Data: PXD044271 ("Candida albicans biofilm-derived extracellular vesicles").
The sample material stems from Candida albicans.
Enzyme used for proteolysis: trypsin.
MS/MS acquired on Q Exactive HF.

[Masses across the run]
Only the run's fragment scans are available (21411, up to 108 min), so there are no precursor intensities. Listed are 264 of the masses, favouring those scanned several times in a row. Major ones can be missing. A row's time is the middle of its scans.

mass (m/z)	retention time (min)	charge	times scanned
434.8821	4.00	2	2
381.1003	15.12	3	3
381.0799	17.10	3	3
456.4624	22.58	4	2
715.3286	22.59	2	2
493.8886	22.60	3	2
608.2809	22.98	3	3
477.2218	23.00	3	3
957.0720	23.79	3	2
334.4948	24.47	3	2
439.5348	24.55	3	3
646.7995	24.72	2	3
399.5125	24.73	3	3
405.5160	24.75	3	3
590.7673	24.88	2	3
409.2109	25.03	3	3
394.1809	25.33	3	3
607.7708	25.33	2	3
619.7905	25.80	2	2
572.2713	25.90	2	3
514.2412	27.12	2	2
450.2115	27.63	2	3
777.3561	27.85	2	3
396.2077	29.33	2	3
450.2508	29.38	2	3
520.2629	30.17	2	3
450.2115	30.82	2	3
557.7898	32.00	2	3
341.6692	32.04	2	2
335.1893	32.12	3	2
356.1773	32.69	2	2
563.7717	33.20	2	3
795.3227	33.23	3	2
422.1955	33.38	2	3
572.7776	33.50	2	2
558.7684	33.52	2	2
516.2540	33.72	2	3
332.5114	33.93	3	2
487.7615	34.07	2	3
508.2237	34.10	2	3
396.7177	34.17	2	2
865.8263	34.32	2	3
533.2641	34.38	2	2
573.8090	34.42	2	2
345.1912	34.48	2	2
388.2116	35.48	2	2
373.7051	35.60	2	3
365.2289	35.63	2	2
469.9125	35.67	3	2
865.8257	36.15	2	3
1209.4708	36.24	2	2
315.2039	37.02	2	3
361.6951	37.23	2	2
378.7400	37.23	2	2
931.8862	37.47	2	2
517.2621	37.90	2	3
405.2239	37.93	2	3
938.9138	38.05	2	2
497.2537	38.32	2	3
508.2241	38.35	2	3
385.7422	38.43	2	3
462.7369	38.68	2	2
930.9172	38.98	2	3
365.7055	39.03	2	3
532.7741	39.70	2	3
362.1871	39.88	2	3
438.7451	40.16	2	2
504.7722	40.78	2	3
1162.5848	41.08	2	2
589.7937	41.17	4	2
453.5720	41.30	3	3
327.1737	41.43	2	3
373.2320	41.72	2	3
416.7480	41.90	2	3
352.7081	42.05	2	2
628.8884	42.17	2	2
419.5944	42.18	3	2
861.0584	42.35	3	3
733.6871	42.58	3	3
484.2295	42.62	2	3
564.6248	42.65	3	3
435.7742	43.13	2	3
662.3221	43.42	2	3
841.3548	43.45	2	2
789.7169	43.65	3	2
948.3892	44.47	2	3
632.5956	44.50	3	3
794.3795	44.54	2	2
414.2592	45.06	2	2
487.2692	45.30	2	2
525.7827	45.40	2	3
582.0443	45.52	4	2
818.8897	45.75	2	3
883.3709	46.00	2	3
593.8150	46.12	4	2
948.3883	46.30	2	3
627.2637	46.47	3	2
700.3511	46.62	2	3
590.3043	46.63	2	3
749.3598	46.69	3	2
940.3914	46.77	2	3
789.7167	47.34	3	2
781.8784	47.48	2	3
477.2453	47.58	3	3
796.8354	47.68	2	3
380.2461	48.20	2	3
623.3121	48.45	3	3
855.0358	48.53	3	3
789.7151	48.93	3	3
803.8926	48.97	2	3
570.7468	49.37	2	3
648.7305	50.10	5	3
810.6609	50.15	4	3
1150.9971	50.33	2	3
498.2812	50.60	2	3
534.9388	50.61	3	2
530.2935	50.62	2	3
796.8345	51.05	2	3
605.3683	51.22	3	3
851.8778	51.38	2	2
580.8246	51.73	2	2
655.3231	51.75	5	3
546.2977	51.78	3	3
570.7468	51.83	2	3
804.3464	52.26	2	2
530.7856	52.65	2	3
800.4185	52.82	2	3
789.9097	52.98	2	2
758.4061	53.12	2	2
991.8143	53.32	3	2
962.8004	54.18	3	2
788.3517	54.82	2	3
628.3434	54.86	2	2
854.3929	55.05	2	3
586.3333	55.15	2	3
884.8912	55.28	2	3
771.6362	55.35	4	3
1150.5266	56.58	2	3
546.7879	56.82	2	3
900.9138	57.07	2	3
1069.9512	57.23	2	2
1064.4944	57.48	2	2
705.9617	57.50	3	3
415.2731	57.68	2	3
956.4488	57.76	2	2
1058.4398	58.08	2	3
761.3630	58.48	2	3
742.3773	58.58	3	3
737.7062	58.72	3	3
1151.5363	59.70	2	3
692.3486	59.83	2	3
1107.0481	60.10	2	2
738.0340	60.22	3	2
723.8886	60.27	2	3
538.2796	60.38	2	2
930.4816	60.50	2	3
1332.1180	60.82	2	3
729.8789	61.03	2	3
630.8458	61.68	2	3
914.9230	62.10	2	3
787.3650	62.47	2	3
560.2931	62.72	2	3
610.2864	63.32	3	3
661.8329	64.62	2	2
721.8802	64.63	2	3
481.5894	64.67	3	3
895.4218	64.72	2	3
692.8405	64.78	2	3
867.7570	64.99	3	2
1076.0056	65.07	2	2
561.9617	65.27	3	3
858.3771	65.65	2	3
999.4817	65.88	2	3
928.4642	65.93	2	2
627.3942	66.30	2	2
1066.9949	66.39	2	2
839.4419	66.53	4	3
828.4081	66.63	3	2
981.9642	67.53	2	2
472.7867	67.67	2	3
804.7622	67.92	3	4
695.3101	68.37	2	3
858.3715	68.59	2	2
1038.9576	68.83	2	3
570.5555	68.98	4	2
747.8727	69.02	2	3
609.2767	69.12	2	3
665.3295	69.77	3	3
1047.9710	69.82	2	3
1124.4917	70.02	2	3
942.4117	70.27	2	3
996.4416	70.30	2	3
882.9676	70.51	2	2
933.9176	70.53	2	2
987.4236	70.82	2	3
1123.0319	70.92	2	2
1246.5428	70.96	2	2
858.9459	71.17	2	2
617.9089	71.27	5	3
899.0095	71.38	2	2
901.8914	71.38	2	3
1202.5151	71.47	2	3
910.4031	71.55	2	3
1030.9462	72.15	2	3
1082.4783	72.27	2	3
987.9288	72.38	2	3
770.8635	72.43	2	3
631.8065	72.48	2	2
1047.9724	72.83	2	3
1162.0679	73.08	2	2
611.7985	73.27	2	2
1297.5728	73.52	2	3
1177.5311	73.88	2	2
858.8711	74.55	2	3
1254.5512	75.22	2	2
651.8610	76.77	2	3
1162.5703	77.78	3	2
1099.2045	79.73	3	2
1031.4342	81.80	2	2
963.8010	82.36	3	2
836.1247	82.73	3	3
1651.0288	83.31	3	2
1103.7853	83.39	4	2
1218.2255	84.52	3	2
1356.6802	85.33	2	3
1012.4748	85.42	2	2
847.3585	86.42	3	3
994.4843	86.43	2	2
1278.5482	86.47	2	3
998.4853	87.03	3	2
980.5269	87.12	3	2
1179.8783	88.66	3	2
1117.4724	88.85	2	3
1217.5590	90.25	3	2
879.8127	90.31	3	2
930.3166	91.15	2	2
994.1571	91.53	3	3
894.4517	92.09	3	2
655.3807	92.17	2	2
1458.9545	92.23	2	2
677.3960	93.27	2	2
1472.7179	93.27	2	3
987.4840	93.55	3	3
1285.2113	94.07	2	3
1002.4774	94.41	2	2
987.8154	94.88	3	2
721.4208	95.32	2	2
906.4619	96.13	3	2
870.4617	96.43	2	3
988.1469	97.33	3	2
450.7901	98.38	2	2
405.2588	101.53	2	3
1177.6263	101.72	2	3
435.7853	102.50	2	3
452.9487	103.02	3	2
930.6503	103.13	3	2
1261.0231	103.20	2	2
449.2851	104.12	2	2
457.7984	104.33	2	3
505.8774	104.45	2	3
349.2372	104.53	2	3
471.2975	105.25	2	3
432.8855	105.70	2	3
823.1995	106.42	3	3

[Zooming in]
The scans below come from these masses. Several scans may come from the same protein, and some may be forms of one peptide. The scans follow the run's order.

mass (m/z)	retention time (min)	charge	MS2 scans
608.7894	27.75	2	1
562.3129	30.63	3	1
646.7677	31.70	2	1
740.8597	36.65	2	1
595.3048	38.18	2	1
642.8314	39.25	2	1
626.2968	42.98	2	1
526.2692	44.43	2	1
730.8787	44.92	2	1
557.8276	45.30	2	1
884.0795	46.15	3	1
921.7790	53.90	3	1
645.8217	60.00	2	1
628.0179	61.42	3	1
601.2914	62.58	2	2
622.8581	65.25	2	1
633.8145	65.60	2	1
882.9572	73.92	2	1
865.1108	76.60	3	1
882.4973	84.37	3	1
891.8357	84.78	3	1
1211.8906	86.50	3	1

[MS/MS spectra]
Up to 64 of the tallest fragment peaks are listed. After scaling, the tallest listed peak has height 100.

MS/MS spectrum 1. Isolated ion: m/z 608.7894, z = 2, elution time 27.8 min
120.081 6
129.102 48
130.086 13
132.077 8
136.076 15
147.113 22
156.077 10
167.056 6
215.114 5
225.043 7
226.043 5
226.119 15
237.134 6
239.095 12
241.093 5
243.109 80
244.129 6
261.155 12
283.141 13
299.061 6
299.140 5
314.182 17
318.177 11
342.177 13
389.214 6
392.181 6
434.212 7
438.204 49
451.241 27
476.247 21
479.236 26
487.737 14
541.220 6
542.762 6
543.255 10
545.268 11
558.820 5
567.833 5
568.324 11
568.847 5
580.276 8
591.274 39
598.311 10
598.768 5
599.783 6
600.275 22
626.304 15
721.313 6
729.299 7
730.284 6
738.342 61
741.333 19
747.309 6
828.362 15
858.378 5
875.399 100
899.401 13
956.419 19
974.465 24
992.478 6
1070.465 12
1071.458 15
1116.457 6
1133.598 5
Fragment annotation: none
Best hit: unassigned

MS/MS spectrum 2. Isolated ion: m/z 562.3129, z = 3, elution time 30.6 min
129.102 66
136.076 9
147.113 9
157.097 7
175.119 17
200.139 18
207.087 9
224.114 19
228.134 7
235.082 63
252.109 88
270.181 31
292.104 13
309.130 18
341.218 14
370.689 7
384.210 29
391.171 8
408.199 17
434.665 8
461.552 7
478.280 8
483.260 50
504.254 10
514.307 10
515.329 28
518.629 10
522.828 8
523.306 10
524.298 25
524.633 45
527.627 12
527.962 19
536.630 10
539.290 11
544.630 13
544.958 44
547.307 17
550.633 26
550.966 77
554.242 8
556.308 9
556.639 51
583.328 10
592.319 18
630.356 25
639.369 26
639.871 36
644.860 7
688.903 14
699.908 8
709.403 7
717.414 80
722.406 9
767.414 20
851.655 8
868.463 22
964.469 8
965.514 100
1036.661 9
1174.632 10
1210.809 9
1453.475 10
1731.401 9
Fragment annotation: int(GV-CO) = 129.102, int(GV) = 157.097, y1 = 175.119, int(AK) = 200.139, a2 = 224.114, int(NI) = 228.134, b2-NH3 = 235.082, b2 = 252.109, int(GVL) = 270.181, b3-NH3 = 292.104, b3 = 309.130, int(NII) = 341.218, y6++ = 384.210, b4-NH3 = 391.171, b4 = 408.199, y8++ = 483.260, b5-NH3 = 504.254, y4 = 515.329, y14+++ = 524.298, y14+++ iso1 = 524.633, y9++ = 547.307, parent-H2O+++ = 556.308, parent-NH3+++ = 556.639, b6 = 592.319, y5 = 630.356, y11++ = 639.369, y11++ iso1 = 639.871, y12++ = 688.903, y13++ = 717.414, y6 = 767.414, y7 = 868.463, y8 = 965.514
Best hit: NHGVLAKPTHDNIIR, probability 99%
Source protein: Ornithine aminotransferase (CAR2, A0A1D8PL14)

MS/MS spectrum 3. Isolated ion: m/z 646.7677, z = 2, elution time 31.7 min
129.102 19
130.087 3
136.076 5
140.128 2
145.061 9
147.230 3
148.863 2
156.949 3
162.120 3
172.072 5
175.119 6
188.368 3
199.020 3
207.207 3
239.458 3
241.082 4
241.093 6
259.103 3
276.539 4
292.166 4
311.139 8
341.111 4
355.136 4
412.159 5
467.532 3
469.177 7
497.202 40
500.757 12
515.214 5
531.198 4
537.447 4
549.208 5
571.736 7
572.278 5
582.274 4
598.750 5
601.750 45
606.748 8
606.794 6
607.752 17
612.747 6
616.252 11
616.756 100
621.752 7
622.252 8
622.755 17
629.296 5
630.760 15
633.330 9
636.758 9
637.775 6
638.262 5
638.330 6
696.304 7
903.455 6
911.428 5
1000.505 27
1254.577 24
Fragment annotation: none
Best hit: unidentified

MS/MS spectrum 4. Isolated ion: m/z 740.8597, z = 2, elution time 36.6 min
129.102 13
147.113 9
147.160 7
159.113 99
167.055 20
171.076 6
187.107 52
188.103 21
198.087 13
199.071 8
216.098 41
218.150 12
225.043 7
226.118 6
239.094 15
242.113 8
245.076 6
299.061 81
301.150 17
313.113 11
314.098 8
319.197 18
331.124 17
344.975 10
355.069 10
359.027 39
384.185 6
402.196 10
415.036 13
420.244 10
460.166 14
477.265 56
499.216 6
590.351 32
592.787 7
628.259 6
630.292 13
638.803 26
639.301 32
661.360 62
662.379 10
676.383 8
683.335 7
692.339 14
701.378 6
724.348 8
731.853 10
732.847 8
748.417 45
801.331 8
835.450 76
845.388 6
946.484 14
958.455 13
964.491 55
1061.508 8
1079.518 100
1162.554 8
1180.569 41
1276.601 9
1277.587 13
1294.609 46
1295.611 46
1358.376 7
Fragment annotation: y1-H2O = 129.102, y1 = 147.113, a2 = 159.113, b2 = 187.107, int(NT-CO) = 188.103, int(NT-H2O) = 198.087, int(NT) = 216.098, y2 = 218.150, int(DE) = 245.076, b3 = 301.150, int(NTD-H2O) = 313.113, y3 = 319.197, int(NTD) = 331.124, b4-H2O = 384.185, b4 = 402.196, y4 = 420.244, int(NTDE) = 460.166, y5 = 477.265, b5-H2O = 499.216, y6 = 590.351, b6-H2O = 628.259, y13-H2O++ = 638.803, y13-NH3++ = 639.301, parent-H2O++ = 731.853, y8 = 748.417, y9 = 835.450, y10-H2O = 946.484, y10 = 964.491, y11-H2O = 1061.508, y11 = 1079.518, y12-H2O = 1162.554, y12 = 1180.569, y13-H2O = 1276.601, y13-NH3 = 1277.587, y13 = 1294.609, y13 iso1 = 1295.611
Best hit: SVNTDESSALGTTAK, probability 99%
Source protein: Hsp70 family chaperone (LHS1, A0A1D8PGU0)

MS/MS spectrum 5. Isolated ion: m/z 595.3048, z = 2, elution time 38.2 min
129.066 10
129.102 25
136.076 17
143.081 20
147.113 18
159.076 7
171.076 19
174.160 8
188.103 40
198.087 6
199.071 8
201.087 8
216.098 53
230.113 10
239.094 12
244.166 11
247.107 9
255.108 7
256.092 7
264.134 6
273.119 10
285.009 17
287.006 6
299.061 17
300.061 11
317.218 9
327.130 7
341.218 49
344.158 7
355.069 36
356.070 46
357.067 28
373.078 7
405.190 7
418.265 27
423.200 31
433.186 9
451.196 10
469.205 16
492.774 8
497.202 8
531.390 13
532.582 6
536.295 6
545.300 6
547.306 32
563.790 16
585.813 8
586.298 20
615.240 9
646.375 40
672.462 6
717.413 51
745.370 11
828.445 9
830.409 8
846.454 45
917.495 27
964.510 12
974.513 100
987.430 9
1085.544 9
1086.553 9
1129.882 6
Fragment annotation: int(GA) = 129.066, y1-H2O = 129.102, y1 = 147.113, int(TG) = 159.076, a2 = 188.103, b2-H2O = 198.087, b2-NH3 = 199.071, int(AE) = 201.087, b2 = 216.098, int(TGA) = 230.113, b3-H2O = 255.108, b3-NH3 = 256.092, b3 = 273.119, y3 = 317.218, b4-NH3 = 327.130, b4 = 344.158, y4 = 418.265, y5 = 547.306, parent-H2O++ = 586.298, y6 = 646.375, y7 = 717.413, y8-H2O = 828.445, y8 = 846.454, y9 = 917.495, y10 = 974.513
Best hit: NTGAEAVETGLK, probability 99%
Source protein: Ornithine aminotransferase (CAR2, A0A1D8PL14)

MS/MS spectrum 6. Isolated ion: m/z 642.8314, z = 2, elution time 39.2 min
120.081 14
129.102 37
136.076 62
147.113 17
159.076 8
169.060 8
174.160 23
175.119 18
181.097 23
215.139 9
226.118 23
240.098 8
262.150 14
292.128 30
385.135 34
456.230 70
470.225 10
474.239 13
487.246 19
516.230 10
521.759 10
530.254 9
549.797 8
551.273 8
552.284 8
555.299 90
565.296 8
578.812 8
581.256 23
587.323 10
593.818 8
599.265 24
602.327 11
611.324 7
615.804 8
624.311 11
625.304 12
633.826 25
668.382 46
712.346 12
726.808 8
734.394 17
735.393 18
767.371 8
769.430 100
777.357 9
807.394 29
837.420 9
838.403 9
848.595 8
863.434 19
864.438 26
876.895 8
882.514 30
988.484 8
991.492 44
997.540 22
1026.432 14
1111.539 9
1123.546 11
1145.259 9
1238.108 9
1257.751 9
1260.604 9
Fragment annotation: a2 = 159.076, b2-H2O = 169.060, y1 = 175.119, int(LT) = 215.139, y2 = 262.150, b4-H2O = 385.135, y4 = 456.230, b5 = 516.230, y10++ = 549.797, y5 = 555.299, b6-H2O = 599.265, parent-H2O++ = 633.826, y6 = 668.382, b7-H2O = 712.346, y7 = 769.430, y8 = 882.514, y9 = 997.540
Best hit: EGTDLTIVGHSR, probability 99%
Source protein: Pyruvate dehydrogenase E1 component subunit beta (PDB1, Q5A5V6)

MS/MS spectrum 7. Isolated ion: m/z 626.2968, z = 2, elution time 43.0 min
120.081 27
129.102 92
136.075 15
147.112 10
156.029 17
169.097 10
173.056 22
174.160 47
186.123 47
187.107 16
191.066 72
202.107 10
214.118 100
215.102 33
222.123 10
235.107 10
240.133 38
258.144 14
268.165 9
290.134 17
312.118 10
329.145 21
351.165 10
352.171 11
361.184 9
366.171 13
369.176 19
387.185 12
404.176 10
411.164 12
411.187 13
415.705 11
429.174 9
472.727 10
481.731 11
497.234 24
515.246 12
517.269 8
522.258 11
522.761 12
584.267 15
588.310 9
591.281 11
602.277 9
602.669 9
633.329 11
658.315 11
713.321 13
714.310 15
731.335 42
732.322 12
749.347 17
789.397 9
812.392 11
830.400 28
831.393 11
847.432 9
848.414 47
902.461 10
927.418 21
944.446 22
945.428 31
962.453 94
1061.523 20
Fragment annotation: imm(F) = 120.081, y2-H2O = 173.056, int(VN-CO) = 186.123, int(VD-CO) = 187.107, y2 = 191.066, int(VN) = 214.118, int(VD) = 215.102, int(SF) = 235.107, b2-H2O = 240.133, b2 = 258.144, y3 = 290.134, int(NVD) = 329.145, int(FVN) = 361.184, b6-H2O++ = 366.171, b3-H2O = 369.176, b3 = 387.185, y4 = 404.176, b7-H2O++ = 415.705, b8-H2O++ = 472.727, b8++ = 481.731, b4-H2O = 497.234, b4 = 515.246, b9-H2O++ = 522.258, b9-H2O++ iso1 = 522.761, b5-H2O = 584.267, b5 = 602.277, b6-H2O = 731.335, b6-NH3 = 732.322, b6 = 749.347, b7-H2O = 830.400, b7-NH3 = 831.393, b7 = 848.414, b8-H2O = 944.446, b8-NH3 = 945.428, b8 = 962.453, b9 = 1061.523
Best hit: EKEQSFVNVDG, probability 99%
Source protein: Proteasome subunit beta (PRE2, Q59Z65)

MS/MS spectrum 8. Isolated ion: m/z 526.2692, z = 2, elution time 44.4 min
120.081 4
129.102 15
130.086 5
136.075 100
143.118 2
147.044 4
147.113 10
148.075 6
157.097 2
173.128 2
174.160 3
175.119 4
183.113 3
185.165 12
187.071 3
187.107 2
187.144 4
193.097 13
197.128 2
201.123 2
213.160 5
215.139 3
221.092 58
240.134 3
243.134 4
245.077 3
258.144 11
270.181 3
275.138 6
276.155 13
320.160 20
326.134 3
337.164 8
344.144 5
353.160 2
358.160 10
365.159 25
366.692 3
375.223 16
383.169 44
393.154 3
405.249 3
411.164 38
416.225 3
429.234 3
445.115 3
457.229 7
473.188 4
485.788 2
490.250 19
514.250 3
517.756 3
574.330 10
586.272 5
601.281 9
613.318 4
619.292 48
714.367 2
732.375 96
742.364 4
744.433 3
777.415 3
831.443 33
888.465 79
Fragment annotation: y1-H2O = 129.102, y1-NH3 = 130.086, imm(Y) = 136.075, y1 = 147.113, int(GV) = 157.097, int(VI-CO) = 185.165, a2 = 193.097, int(VI) = 213.160, int(IE-CO) = 215.139, b2 = 221.092, int(IE) = 243.134, int(ED) = 245.077, y2-H2O = 258.144, int(GVI) = 270.181, y2 = 276.155, b3 = 320.160, int(EDV-H2O) = 326.134, int(EDV) = 344.144, int(IED) = 358.160, y6++ = 366.692, y3 = 375.223, y7++ = 416.225, int(VIED) = 457.229, int(EDVE) = 473.188, y4 = 490.250, parent-NH3++ = 517.756, y5-H2O = 601.281, y5 = 619.292, y6-H2O = 714.367, y6 = 732.375, y7 = 831.443, y8 = 888.465
Best hit: YGVIEDVEK, probability 99%
Source protein: Ornithine aminotransferase (CAR2, A0A1D8PL14)

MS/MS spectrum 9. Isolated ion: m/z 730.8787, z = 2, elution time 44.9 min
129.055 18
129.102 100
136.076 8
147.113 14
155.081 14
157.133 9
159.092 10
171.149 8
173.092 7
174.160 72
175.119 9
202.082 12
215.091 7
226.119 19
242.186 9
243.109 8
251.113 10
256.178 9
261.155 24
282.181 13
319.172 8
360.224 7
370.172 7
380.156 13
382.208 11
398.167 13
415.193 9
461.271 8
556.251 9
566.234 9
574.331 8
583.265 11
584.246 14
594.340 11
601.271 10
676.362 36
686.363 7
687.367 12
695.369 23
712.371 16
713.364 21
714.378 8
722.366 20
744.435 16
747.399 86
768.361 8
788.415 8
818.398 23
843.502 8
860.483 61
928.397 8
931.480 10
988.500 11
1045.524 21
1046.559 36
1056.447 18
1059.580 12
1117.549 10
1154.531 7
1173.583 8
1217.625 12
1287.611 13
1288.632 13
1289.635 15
Fragment annotation: y1-H2O = 129.102, y1 = 147.113, b2-H2O = 155.081, imm(W) = 159.092, b2 = 173.092, b3-H2O = 226.119, int(AGN) = 243.109, y2 = 261.155, y3 = 360.224, b5-NH3 = 398.167, b5 = 415.193, y4 = 461.271, b6-H2O = 583.265, b6-NH3 = 584.246, b6 = 601.271, y6 = 676.362, parent-NH3++ = 722.366, y7 = 747.399, b8-NH3 = 768.361, y8 = 860.483, y9 = 1046.559, y11 = 1217.625
Best hit: ATAGNWIASQTVNK, probability 99%
Source protein: Proteasome subunit beta (PRE2, Q59Z65)

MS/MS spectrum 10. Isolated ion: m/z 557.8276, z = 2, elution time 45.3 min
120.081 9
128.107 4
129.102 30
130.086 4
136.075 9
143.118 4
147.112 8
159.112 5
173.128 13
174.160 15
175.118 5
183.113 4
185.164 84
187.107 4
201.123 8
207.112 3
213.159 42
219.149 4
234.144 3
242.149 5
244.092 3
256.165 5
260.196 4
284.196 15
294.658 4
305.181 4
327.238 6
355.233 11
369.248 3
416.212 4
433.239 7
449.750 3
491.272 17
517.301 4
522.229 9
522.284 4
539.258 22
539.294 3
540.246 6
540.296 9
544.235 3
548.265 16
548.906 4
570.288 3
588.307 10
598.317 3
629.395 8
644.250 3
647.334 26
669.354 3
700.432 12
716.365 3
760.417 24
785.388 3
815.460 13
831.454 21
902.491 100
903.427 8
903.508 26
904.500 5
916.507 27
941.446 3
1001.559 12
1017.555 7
Fragment annotation: y1-H2O = 129.102, y1-NH3 = 130.086, y1 = 147.112, a2 = 185.164, b2 = 213.159, y2 = 234.144, int(VAA) = 242.149, int(DQ) = 244.092, int(AAL) = 256.165, b3 = 284.196, y3 = 305.181, a4 = 327.238, b4 = 355.233, y4-NH3 = 416.212, y4 = 433.239, y5 = 548.265, y6 = 647.334, y7 = 760.417, y8 = 831.454, y9 = 902.491, y10 = 1001.559
Best hit: IVAALVDQASK, probability 99%
Source protein: Ornithine aminotransferase (CAR2, A0A1D8PL14)

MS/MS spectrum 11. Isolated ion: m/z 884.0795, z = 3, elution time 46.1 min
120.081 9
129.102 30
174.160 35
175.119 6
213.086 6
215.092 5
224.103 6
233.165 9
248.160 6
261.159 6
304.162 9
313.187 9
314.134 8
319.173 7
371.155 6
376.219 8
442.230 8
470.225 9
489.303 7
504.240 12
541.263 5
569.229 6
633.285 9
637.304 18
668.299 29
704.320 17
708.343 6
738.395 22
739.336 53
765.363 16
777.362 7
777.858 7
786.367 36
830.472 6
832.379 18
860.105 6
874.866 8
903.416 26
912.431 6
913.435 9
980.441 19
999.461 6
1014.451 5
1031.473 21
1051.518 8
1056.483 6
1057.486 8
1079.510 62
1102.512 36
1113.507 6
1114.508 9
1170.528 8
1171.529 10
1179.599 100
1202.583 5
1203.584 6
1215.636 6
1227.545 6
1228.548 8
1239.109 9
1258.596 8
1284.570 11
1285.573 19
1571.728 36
Fragment annotation: y1 = 175.119, int(PD) = 213.086, y2 = 304.162, int(PDT) = 314.134, int(PDTG) = 371.155, int(PDTGV) = 470.225, y4 = 504.240, int(PDTGVA) = 541.263, b6 = 569.229, y5 = 633.285, b7 = 668.299, y6 = 704.320, b8 = 739.336, y15-H2O++ = 777.362, y15-NH3++ = 777.858, y15++ = 786.367, y7 = 832.379, y8 = 903.416, b11 = 980.441, y9-NH3 = 1014.451, y9 = 1031.473, a12 = 1051.518, b12 = 1079.510, y10 = 1102.512, y12 = 1258.596, y15 = 1571.728
Best hit: HSGDTAVAPSGVPDTGVAQAQAEAEER, probability 99%
Source protein: Hsp30p (HSP30, Q59TA5)
Another precursor seems to contribute: FSSC[Carbamidomethyl]GGGGGSFGAGGGFGSR (2+, m/z 883.37): y3 = 319.173, y7 = 637.304, y8 = 708.343, y9 = 765.363, y10 = 912.431, y11 = 999.461, y12 = 1056.483, y13 = 1113.507, y14 = 1170.528, y15 = 1227.545, y16 = 1284.570

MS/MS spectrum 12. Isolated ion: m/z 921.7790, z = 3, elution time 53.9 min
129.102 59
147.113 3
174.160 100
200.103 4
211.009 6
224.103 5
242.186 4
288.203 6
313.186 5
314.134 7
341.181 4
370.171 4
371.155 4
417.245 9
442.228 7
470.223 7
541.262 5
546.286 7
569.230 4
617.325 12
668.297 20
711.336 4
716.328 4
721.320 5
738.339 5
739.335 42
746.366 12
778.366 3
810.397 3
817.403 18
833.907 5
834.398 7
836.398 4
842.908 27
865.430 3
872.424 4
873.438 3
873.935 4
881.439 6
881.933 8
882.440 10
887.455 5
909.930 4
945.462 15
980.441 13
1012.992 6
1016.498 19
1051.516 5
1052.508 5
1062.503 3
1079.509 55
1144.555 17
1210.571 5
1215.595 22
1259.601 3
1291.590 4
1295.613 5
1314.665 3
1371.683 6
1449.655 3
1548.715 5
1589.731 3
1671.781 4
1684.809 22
Relative to scan 11, the neutral mass is about 113.10 Da heavier. The peaks in common include that scan's b6, b7, b8, b11 and b12. Moved by the same mass: that scan's y4 to 617.325 (y5 here), y5 to 746.366 (y6 here), y6 to 817.403 (y7 here), y7 to 945.462 (y8 here), y8 to 1016.498 (y9 here).
Fragment annotation: int(AQ) = 200.103, y2 = 288.203, int(PDT) = 314.134, int(PSGV) = 341.181, b8++ = 370.171, int(PDTG) = 371.155, y3 = 417.245, int(PDTGV) = 470.223, int(PDTGVA) = 541.262, y4 = 546.286, b6 = 569.230, y5 = 617.325, b7 = 668.297, a8 = 711.336, b16-H2O++ = 716.328, b8-H2O = 721.320, b8 = 739.335, y6 = 746.366, y7 = 817.403, y16-H2O++ = 833.907, y16-NH3++ = 834.398, y16++ = 842.908, b20++ = 909.930, y8 = 945.462, b11 = 980.441, y20++ = 1012.992, y9 = 1016.498, a12 = 1051.516, b12 = 1079.509, y10 = 1144.555, y11 = 1215.595, b14 = 1291.590, y12 = 1314.665, y13 = 1371.683, b16 = 1449.655, b17 = 1548.715, y16 = 1684.809
Best hit: HSGDTAVAPSGVPDTGVAQAQAEAEERI, probability 99%
Source protein: Hsp30p (HSP30, Q59TA5)

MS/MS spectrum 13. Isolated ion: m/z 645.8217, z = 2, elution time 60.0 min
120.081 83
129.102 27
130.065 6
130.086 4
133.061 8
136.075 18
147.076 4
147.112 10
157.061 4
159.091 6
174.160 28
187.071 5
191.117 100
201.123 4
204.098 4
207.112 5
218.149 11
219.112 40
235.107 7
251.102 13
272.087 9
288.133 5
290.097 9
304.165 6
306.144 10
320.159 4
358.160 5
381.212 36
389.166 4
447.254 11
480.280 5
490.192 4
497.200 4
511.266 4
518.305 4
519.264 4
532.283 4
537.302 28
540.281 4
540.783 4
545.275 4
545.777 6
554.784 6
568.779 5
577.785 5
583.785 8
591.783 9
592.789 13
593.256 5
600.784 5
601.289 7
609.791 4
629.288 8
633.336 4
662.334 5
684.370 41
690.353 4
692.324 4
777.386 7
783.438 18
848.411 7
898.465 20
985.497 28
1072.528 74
Fragment annotation: imm(F) = 120.081, y1-H2O = 129.102, y1-NH3 = 130.086, imm(Y) = 136.075, y1 = 147.112, a2 = 191.117, y2-NH3 = 201.123, int(FS-CO) = 207.112, y2 = 218.149, b2 = 219.112, int(FS) = 235.107, int(SSD-H2O) = 272.087, b3-H2O = 288.133, int(SSD) = 290.097, int(VFG) = 304.165, b3 = 306.144, int(GVY) = 320.159, y3 = 381.212, int(SSDV) = 389.166, y4 = 480.280, b5-H2O = 490.192, y5 = 537.302, y6 = 684.370, y7 = 783.438, y8 = 898.465, y9 = 985.497, y10 = 1072.528
Best hit: AFSSDVFGVYAK, probability 99%
Source protein: Ornithine aminotransferase (CAR2, A0A1D8PL14)

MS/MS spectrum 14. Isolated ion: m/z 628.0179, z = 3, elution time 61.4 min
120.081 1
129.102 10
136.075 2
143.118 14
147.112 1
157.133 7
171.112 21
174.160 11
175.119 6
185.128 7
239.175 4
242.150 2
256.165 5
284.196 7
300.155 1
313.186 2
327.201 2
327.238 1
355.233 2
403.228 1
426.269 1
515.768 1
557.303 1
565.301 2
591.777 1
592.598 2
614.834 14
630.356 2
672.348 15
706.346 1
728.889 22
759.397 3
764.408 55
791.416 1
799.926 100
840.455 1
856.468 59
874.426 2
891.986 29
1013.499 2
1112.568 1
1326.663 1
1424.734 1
Fragment annotation: a2 = 143.118, int(AI-CO) = 157.133, b2 = 171.112, y1 = 175.119, int(AI) = 185.128, int(AIA) = 256.165, b3 = 284.196, int(ALD) = 300.155, int(NLV) = 327.201, a4 = 327.238, b4 = 355.233, y3 = 403.228, b5 = 426.269, y8++ = 515.768, y9++ = 565.301, y10++ = 614.834, y5 = 630.356, y11++ = 672.348, y12++ = 728.889, y6 = 759.397, y13++ = 764.408, y14-NH3++ = 791.416, y14++ = 799.926, y15++ = 856.468, y7 = 874.426, y16++ = 891.986, y8-NH3 = 1013.499, y9-NH3 = 1112.568, y11-NH3 = 1326.663
Best hit: VAIAALDVVRDENLVER, probability 99%
Source protein: Ornithine aminotransferase (CAR2, A0A1D8PL14)

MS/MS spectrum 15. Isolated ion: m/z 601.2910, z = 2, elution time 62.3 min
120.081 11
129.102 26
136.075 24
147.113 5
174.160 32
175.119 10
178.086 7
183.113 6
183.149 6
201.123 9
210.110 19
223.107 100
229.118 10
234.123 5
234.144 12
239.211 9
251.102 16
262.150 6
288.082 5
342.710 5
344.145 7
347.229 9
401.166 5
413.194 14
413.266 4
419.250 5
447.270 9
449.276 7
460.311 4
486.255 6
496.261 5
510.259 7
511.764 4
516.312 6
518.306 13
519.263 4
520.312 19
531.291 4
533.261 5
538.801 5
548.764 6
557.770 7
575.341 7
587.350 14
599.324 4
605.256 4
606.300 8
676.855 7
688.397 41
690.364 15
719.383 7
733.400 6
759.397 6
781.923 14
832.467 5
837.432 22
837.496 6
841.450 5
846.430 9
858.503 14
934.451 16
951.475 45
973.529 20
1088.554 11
Fragment annotation: imm(F) = 120.081, y1-H2O = 129.102, imm(Y) = 136.075, y1 = 147.113, a2 = 223.107, y2 = 234.144, b2 = 251.102, int(DDL) = 344.145, y3 = 347.229, y4 = 460.311, y9-H2O++ = 548.764, y9++ = 557.770, y5 = 575.341, y6 = 690.364, y7 = 837.432, y8-NH3 = 934.451, y8 = 951.475
Best hit: SYNFDDLLSK, probability 99%
Source protein: Hsp70 family chaperone (LHS1, A0A1D8PGU0)

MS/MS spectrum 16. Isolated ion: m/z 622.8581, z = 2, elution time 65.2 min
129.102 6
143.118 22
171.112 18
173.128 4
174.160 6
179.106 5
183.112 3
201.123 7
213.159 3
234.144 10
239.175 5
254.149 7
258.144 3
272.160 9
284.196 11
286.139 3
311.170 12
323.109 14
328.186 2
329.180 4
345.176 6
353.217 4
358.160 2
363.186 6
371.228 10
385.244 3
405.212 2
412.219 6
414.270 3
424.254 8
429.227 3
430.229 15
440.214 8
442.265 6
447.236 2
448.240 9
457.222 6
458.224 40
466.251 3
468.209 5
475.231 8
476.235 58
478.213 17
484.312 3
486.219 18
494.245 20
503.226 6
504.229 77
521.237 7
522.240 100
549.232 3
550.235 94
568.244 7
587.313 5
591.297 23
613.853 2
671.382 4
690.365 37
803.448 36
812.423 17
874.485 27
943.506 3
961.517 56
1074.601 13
Fragment annotation: y1-H2O = 129.102, a2 = 143.118, b2 = 171.112, y2 = 234.144, int(LSA-H2O) = 254.149, int(LSA) = 272.160, b3 = 284.196, int(VID) = 328.186, y3-H2O = 345.176, b4-H2O = 353.217, int(IDE) = 358.160, y3 = 363.186, b4 = 371.228, int(LLSA) = 385.244, a5 = 414.270, b5-H2O = 424.254, b5 = 442.265, y4 = 478.213, y5 = 591.297, parent-H2O++ = 613.853, y6 = 690.365, y7 = 803.448, y8 = 874.485, y9-H2O = 943.506, y9 = 961.517, y10 = 1074.601
Best hit: GLLSAIVIDESK, probability 99%
Source protein: Ornithine aminotransferase (CAR2, A0A1D8PL14)

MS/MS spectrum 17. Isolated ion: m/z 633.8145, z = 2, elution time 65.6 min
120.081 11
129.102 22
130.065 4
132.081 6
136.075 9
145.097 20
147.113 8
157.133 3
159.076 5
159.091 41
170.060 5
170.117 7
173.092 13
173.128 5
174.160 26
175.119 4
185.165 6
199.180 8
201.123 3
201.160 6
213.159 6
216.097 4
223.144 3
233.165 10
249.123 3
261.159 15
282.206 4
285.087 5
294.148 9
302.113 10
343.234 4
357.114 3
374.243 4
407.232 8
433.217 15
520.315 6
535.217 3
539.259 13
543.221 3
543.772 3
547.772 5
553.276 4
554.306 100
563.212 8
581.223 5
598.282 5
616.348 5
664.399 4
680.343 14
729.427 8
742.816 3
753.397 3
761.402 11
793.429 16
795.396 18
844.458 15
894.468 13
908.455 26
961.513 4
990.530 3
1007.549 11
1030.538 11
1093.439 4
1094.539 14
Fragment annotation: y1-H2O = 129.102, a2 = 145.097, y1 = 147.113, imm(W) = 159.091, b2 = 173.092, y2 = 294.148, y3-CH4SO = 343.234, y3 = 407.232, y4 = 520.315, y8-NH3++ = 539.259, y8++ = 547.772, y5-CH4SO = 616.348, y5 = 680.343, y6-CH4SO = 729.427, y6 = 793.429, y7-CH4SO = 844.458, y7 = 908.455, y8-CH4SO = 1030.538, y8 = 1094.539
Best hit: TAWDLC[Carbamidomethyl]LLM[Oxidation]K, probability 99%
Source protein: Ornithine aminotransferase (CAR2, A0A1D8PL14)

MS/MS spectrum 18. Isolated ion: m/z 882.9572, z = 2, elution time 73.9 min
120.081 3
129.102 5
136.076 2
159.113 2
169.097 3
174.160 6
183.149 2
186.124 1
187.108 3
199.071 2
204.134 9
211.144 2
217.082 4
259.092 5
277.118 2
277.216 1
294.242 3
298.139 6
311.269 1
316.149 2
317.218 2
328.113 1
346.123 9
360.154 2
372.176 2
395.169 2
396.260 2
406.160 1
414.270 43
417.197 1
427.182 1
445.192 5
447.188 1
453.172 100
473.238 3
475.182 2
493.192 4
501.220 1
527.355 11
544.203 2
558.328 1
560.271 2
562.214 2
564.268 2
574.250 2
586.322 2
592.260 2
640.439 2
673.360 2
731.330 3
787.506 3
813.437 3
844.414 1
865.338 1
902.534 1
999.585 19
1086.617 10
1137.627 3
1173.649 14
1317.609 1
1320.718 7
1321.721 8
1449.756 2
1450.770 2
Fragment annotation: imm(F) = 120.081, y1-H2O = 129.102, a2 = 159.113, b2-H2O = 169.097, int(LP-CO) = 183.149, y2-H2O = 186.124, b2 = 187.108, int(SE-H2O) = 199.071, y2 = 204.134, int(LP) = 211.144, int(SE) = 217.082, int(EE) = 259.092, int(EF) = 277.118, b3-H2O = 298.139, b3 = 316.149, y3 = 317.218, int(SEE-H2O) = 328.113, int(SEE) = 346.123, int(PDF) = 360.154, y4-H2O = 396.260, int(EEF) = 406.160, y4 = 414.270, a4 = 417.197, b4-H2O = 427.182, b4 = 445.192, int(SPDF) = 447.188, int(PDFI) = 473.238, int(SEEF) = 493.192, y5 = 527.355, a5 = 564.268, b5-H2O = 574.250, int(PDFIL) = 586.322, b5 = 592.260, y6 = 640.439, y7 = 787.506, y8 = 902.534, y9 = 999.585, y10 = 1086.617, y11 = 1173.649, y12 = 1320.718, y12 iso1 = 1321.721, y13 = 1449.756, y13 iso1 = 1450.770
Best hit: VSEEFSSPDFILPIGK, probability 99%
Source protein: Pyruvate dehydrogenase E1 component subunit beta (PDB1, Q5A5V6)

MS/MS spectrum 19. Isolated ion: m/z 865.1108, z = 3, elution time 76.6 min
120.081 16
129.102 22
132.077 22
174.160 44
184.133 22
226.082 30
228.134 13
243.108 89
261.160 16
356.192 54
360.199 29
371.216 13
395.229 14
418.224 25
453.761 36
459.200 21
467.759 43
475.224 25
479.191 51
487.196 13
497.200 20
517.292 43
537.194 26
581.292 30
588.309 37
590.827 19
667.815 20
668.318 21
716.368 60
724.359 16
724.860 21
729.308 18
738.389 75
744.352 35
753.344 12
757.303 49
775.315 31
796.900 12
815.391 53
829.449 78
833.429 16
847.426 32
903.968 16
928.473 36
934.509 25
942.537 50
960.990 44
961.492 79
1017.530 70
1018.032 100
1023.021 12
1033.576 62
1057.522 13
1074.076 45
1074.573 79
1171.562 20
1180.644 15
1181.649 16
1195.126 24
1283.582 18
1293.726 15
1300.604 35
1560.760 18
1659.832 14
Fragment annotation: imm(F) = 120.081, y1-H2O = 129.102, y3 = 395.229, b8++ = 418.224, b9++ = 467.759, b10++ = 517.292, y5 = 581.292, b11++ = 590.827, b7 = 738.389, y6 = 744.352, y7 = 815.391, b15++ = 833.429, y8 = 928.473, b9 = 934.509, b10 = 1033.576, y9 = 1057.522, y10 = 1171.562, b11 = 1180.644, b11 iso1 = 1181.649, y11-NH3 = 1283.582, b12 = 1293.726, y11 = 1300.604, y13 = 1560.760, y14 = 1659.832
Best hit: AAIRDPNPVVFLENEIAYGETFK, probability 99%
Source protein: Pyruvate dehydrogenase E1 component subunit beta (PDB1, Q5A5V6)

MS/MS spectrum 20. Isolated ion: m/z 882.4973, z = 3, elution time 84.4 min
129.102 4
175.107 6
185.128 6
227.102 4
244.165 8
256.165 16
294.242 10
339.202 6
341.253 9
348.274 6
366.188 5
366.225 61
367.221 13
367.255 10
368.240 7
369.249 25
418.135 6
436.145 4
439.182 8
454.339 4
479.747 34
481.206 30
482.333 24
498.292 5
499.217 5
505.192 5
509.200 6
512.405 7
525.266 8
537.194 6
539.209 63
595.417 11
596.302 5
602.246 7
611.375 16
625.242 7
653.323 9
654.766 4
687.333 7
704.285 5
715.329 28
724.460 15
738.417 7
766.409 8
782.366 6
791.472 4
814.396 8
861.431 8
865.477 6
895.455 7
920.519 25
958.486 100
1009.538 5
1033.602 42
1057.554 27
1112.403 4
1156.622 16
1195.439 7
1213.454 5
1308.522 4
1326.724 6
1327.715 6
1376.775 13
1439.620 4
Fragment annotation: y1-H2O = 129.102, b2 = 185.128, y2 = 244.165, b3 = 256.165, int(PIQ) = 339.202, a4 = 341.253, b4 = 369.249, int(PPED) = 439.182, a5 = 454.339, y8++ = 479.747, b5 = 482.333, int(PEDY) = 505.192, int(PIQGE) = 525.266, b6 = 595.417, int(PIQGEA) = 596.302, int(PPEDY) = 602.246, int(PPEDYL) = 715.329, b7 = 724.460, y7 = 861.431, y8 = 958.486, y9 = 1057.554, y10 = 1156.622, y12 = 1326.724, b14 = 1376.775
Best hit: IAAILLEPIQGEAGIVVPPEDYLPK, probability 99%
Source protein: a variant or close relative of Ornithine aminotransferase (CAR2, A0A1D8PL14)

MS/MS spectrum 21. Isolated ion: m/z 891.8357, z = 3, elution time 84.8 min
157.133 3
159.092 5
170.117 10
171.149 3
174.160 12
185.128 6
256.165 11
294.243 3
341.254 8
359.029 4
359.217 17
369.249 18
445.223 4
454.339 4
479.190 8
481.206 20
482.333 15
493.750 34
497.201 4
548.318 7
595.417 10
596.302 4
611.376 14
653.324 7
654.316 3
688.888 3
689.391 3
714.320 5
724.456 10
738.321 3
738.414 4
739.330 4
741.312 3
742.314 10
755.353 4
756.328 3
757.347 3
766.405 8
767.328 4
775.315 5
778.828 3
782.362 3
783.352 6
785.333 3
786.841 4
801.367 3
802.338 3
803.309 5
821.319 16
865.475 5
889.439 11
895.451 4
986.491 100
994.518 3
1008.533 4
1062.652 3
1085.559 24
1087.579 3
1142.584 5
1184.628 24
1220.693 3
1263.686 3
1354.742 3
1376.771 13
Fragment annotation: a2 = 157.133, b2 = 185.128, b3 = 256.165, a4 = 341.254, b4 = 369.249, y7++ = 445.223, a5 = 454.339, b5 = 482.333, y8++ = 493.750, y4 = 548.318, b6 = 595.417, int(PIQGEA) = 596.302, b7 = 724.456, y7 = 889.439, y8 = 986.491, b10 = 1062.652, y9 = 1085.559, y20-H2O++ = 1087.579, y10 = 1184.628, y12 = 1354.742, b14 = 1376.771
Best hit: IAAILLEPIQGEAGIVVPPEDYLPR, probability 99%
Source protein: Ornithine aminotransferase (CAR2, A0A1D8PL14)

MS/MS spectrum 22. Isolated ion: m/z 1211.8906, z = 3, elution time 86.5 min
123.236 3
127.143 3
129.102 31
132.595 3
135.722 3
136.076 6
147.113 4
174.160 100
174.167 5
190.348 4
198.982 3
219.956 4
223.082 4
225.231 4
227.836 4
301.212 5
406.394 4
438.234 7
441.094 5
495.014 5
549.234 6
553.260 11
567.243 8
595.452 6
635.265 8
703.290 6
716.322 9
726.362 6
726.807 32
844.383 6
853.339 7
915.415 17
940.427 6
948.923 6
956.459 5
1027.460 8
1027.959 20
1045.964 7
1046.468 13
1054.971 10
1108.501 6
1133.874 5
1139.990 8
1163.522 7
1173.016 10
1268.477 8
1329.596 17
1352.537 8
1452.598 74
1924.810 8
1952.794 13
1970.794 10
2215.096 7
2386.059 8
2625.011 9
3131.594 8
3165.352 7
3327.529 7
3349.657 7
Fragment annotation: y1-H2O = 129.102, imm(Y) = 136.076, y1 = 147.113, y4 = 438.234, y5 = 553.260, y6 = 716.322, y7 = 844.383, y8 = 915.415, b17-NH3++ = 948.923, y12 = 1329.596
Best hit: DALNQALSEELDRDEDVFLMGEEVAQYN[Deamidated]GAYK, probability 60%; or another sequence or form, probability 40%
Source protein: Pyruvate dehydrogenase E1 component subunit beta (PDB1, Q5A5V6), if the peptide is right

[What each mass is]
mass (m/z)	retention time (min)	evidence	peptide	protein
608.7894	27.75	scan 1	no label	-
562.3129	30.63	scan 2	NHGVLAKPTHDNIIR	CAR2
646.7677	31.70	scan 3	no label	-
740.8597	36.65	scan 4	SVNTDESSALGTTAK	LHS1
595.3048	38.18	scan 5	NTGAEAVETGLK	CAR2
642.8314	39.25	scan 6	EGTDLTIVGHSR	PDB1
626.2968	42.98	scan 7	EKEQSFVNVDG	PRE2
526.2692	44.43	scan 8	YGVIEDVEK	CAR2
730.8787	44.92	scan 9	ATAGNWIASQTVNK	PRE2
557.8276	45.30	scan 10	IVAALVDQASK	CAR2
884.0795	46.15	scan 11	HSGDTAVAPSGVPDTGVAQAQAEAEER	HSP30
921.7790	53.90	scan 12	HSGDTAVAPSGVPDTGVAQAQAEAEERI	HSP30
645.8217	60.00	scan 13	AFSSDVFGVYAK	CAR2
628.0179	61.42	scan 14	VAIAALDVVRDENLVER	CAR2
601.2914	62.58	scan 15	SYNFDDLLSK	LHS1
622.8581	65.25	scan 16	GLLSAIVIDESK	CAR2
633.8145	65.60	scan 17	TAWDLC[Carbamidomethyl]LLM[Oxidation]K	CAR2
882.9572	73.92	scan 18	VSEEFSSPDFILPIGK	PDB1
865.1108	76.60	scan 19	AAIRDPNPVVFLENEIAYGETFK	PDB1
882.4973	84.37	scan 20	IAAILLEPIQGEAGIVVPPEDYLPK	a variant or close relative of CAR2
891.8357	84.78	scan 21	IAAILLEPIQGEAGIVVPPEDYLPR	CAR2
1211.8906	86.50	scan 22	DALNQALSEELDRDEDVFLMGEEVAQYN[Deamidated]GAYK (uncertain)	PDB1, if the peptide is right

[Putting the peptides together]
- Scans 2, 5, 8, 10, 13, 14, 16, 17, 20 and 21: 10 peptides of Ornithine aminotransferase (CAR2, A0A1D8PL14) or of its close relatives.
- Scans 4 and 15: 2 peptides of Hsp70 family chaperone (LHS1, A0A1D8PGU0). These scans cover residues 401-415 and 488-497 of its 932 residues.
- Scans 6, 18 and 19: 3 peptides of Pyruvate dehydrogenase E1 component subunit beta (PDB1, Q5A5V6). These scans cover residues 208-246 and 252-263 of its 379 residues. Scan 22 may belong here too.
- Scans 7 and 9: 2 peptides of Proteasome subunit beta (PRE2, Q59Z65). These scans cover residues 93-106 and 275-285 of its 285 residues.
- Scans 11 and 12: 2 peptides of Hsp30p (HSP30, Q59TA5). These scans cover residues 315-342 of its 342 residues.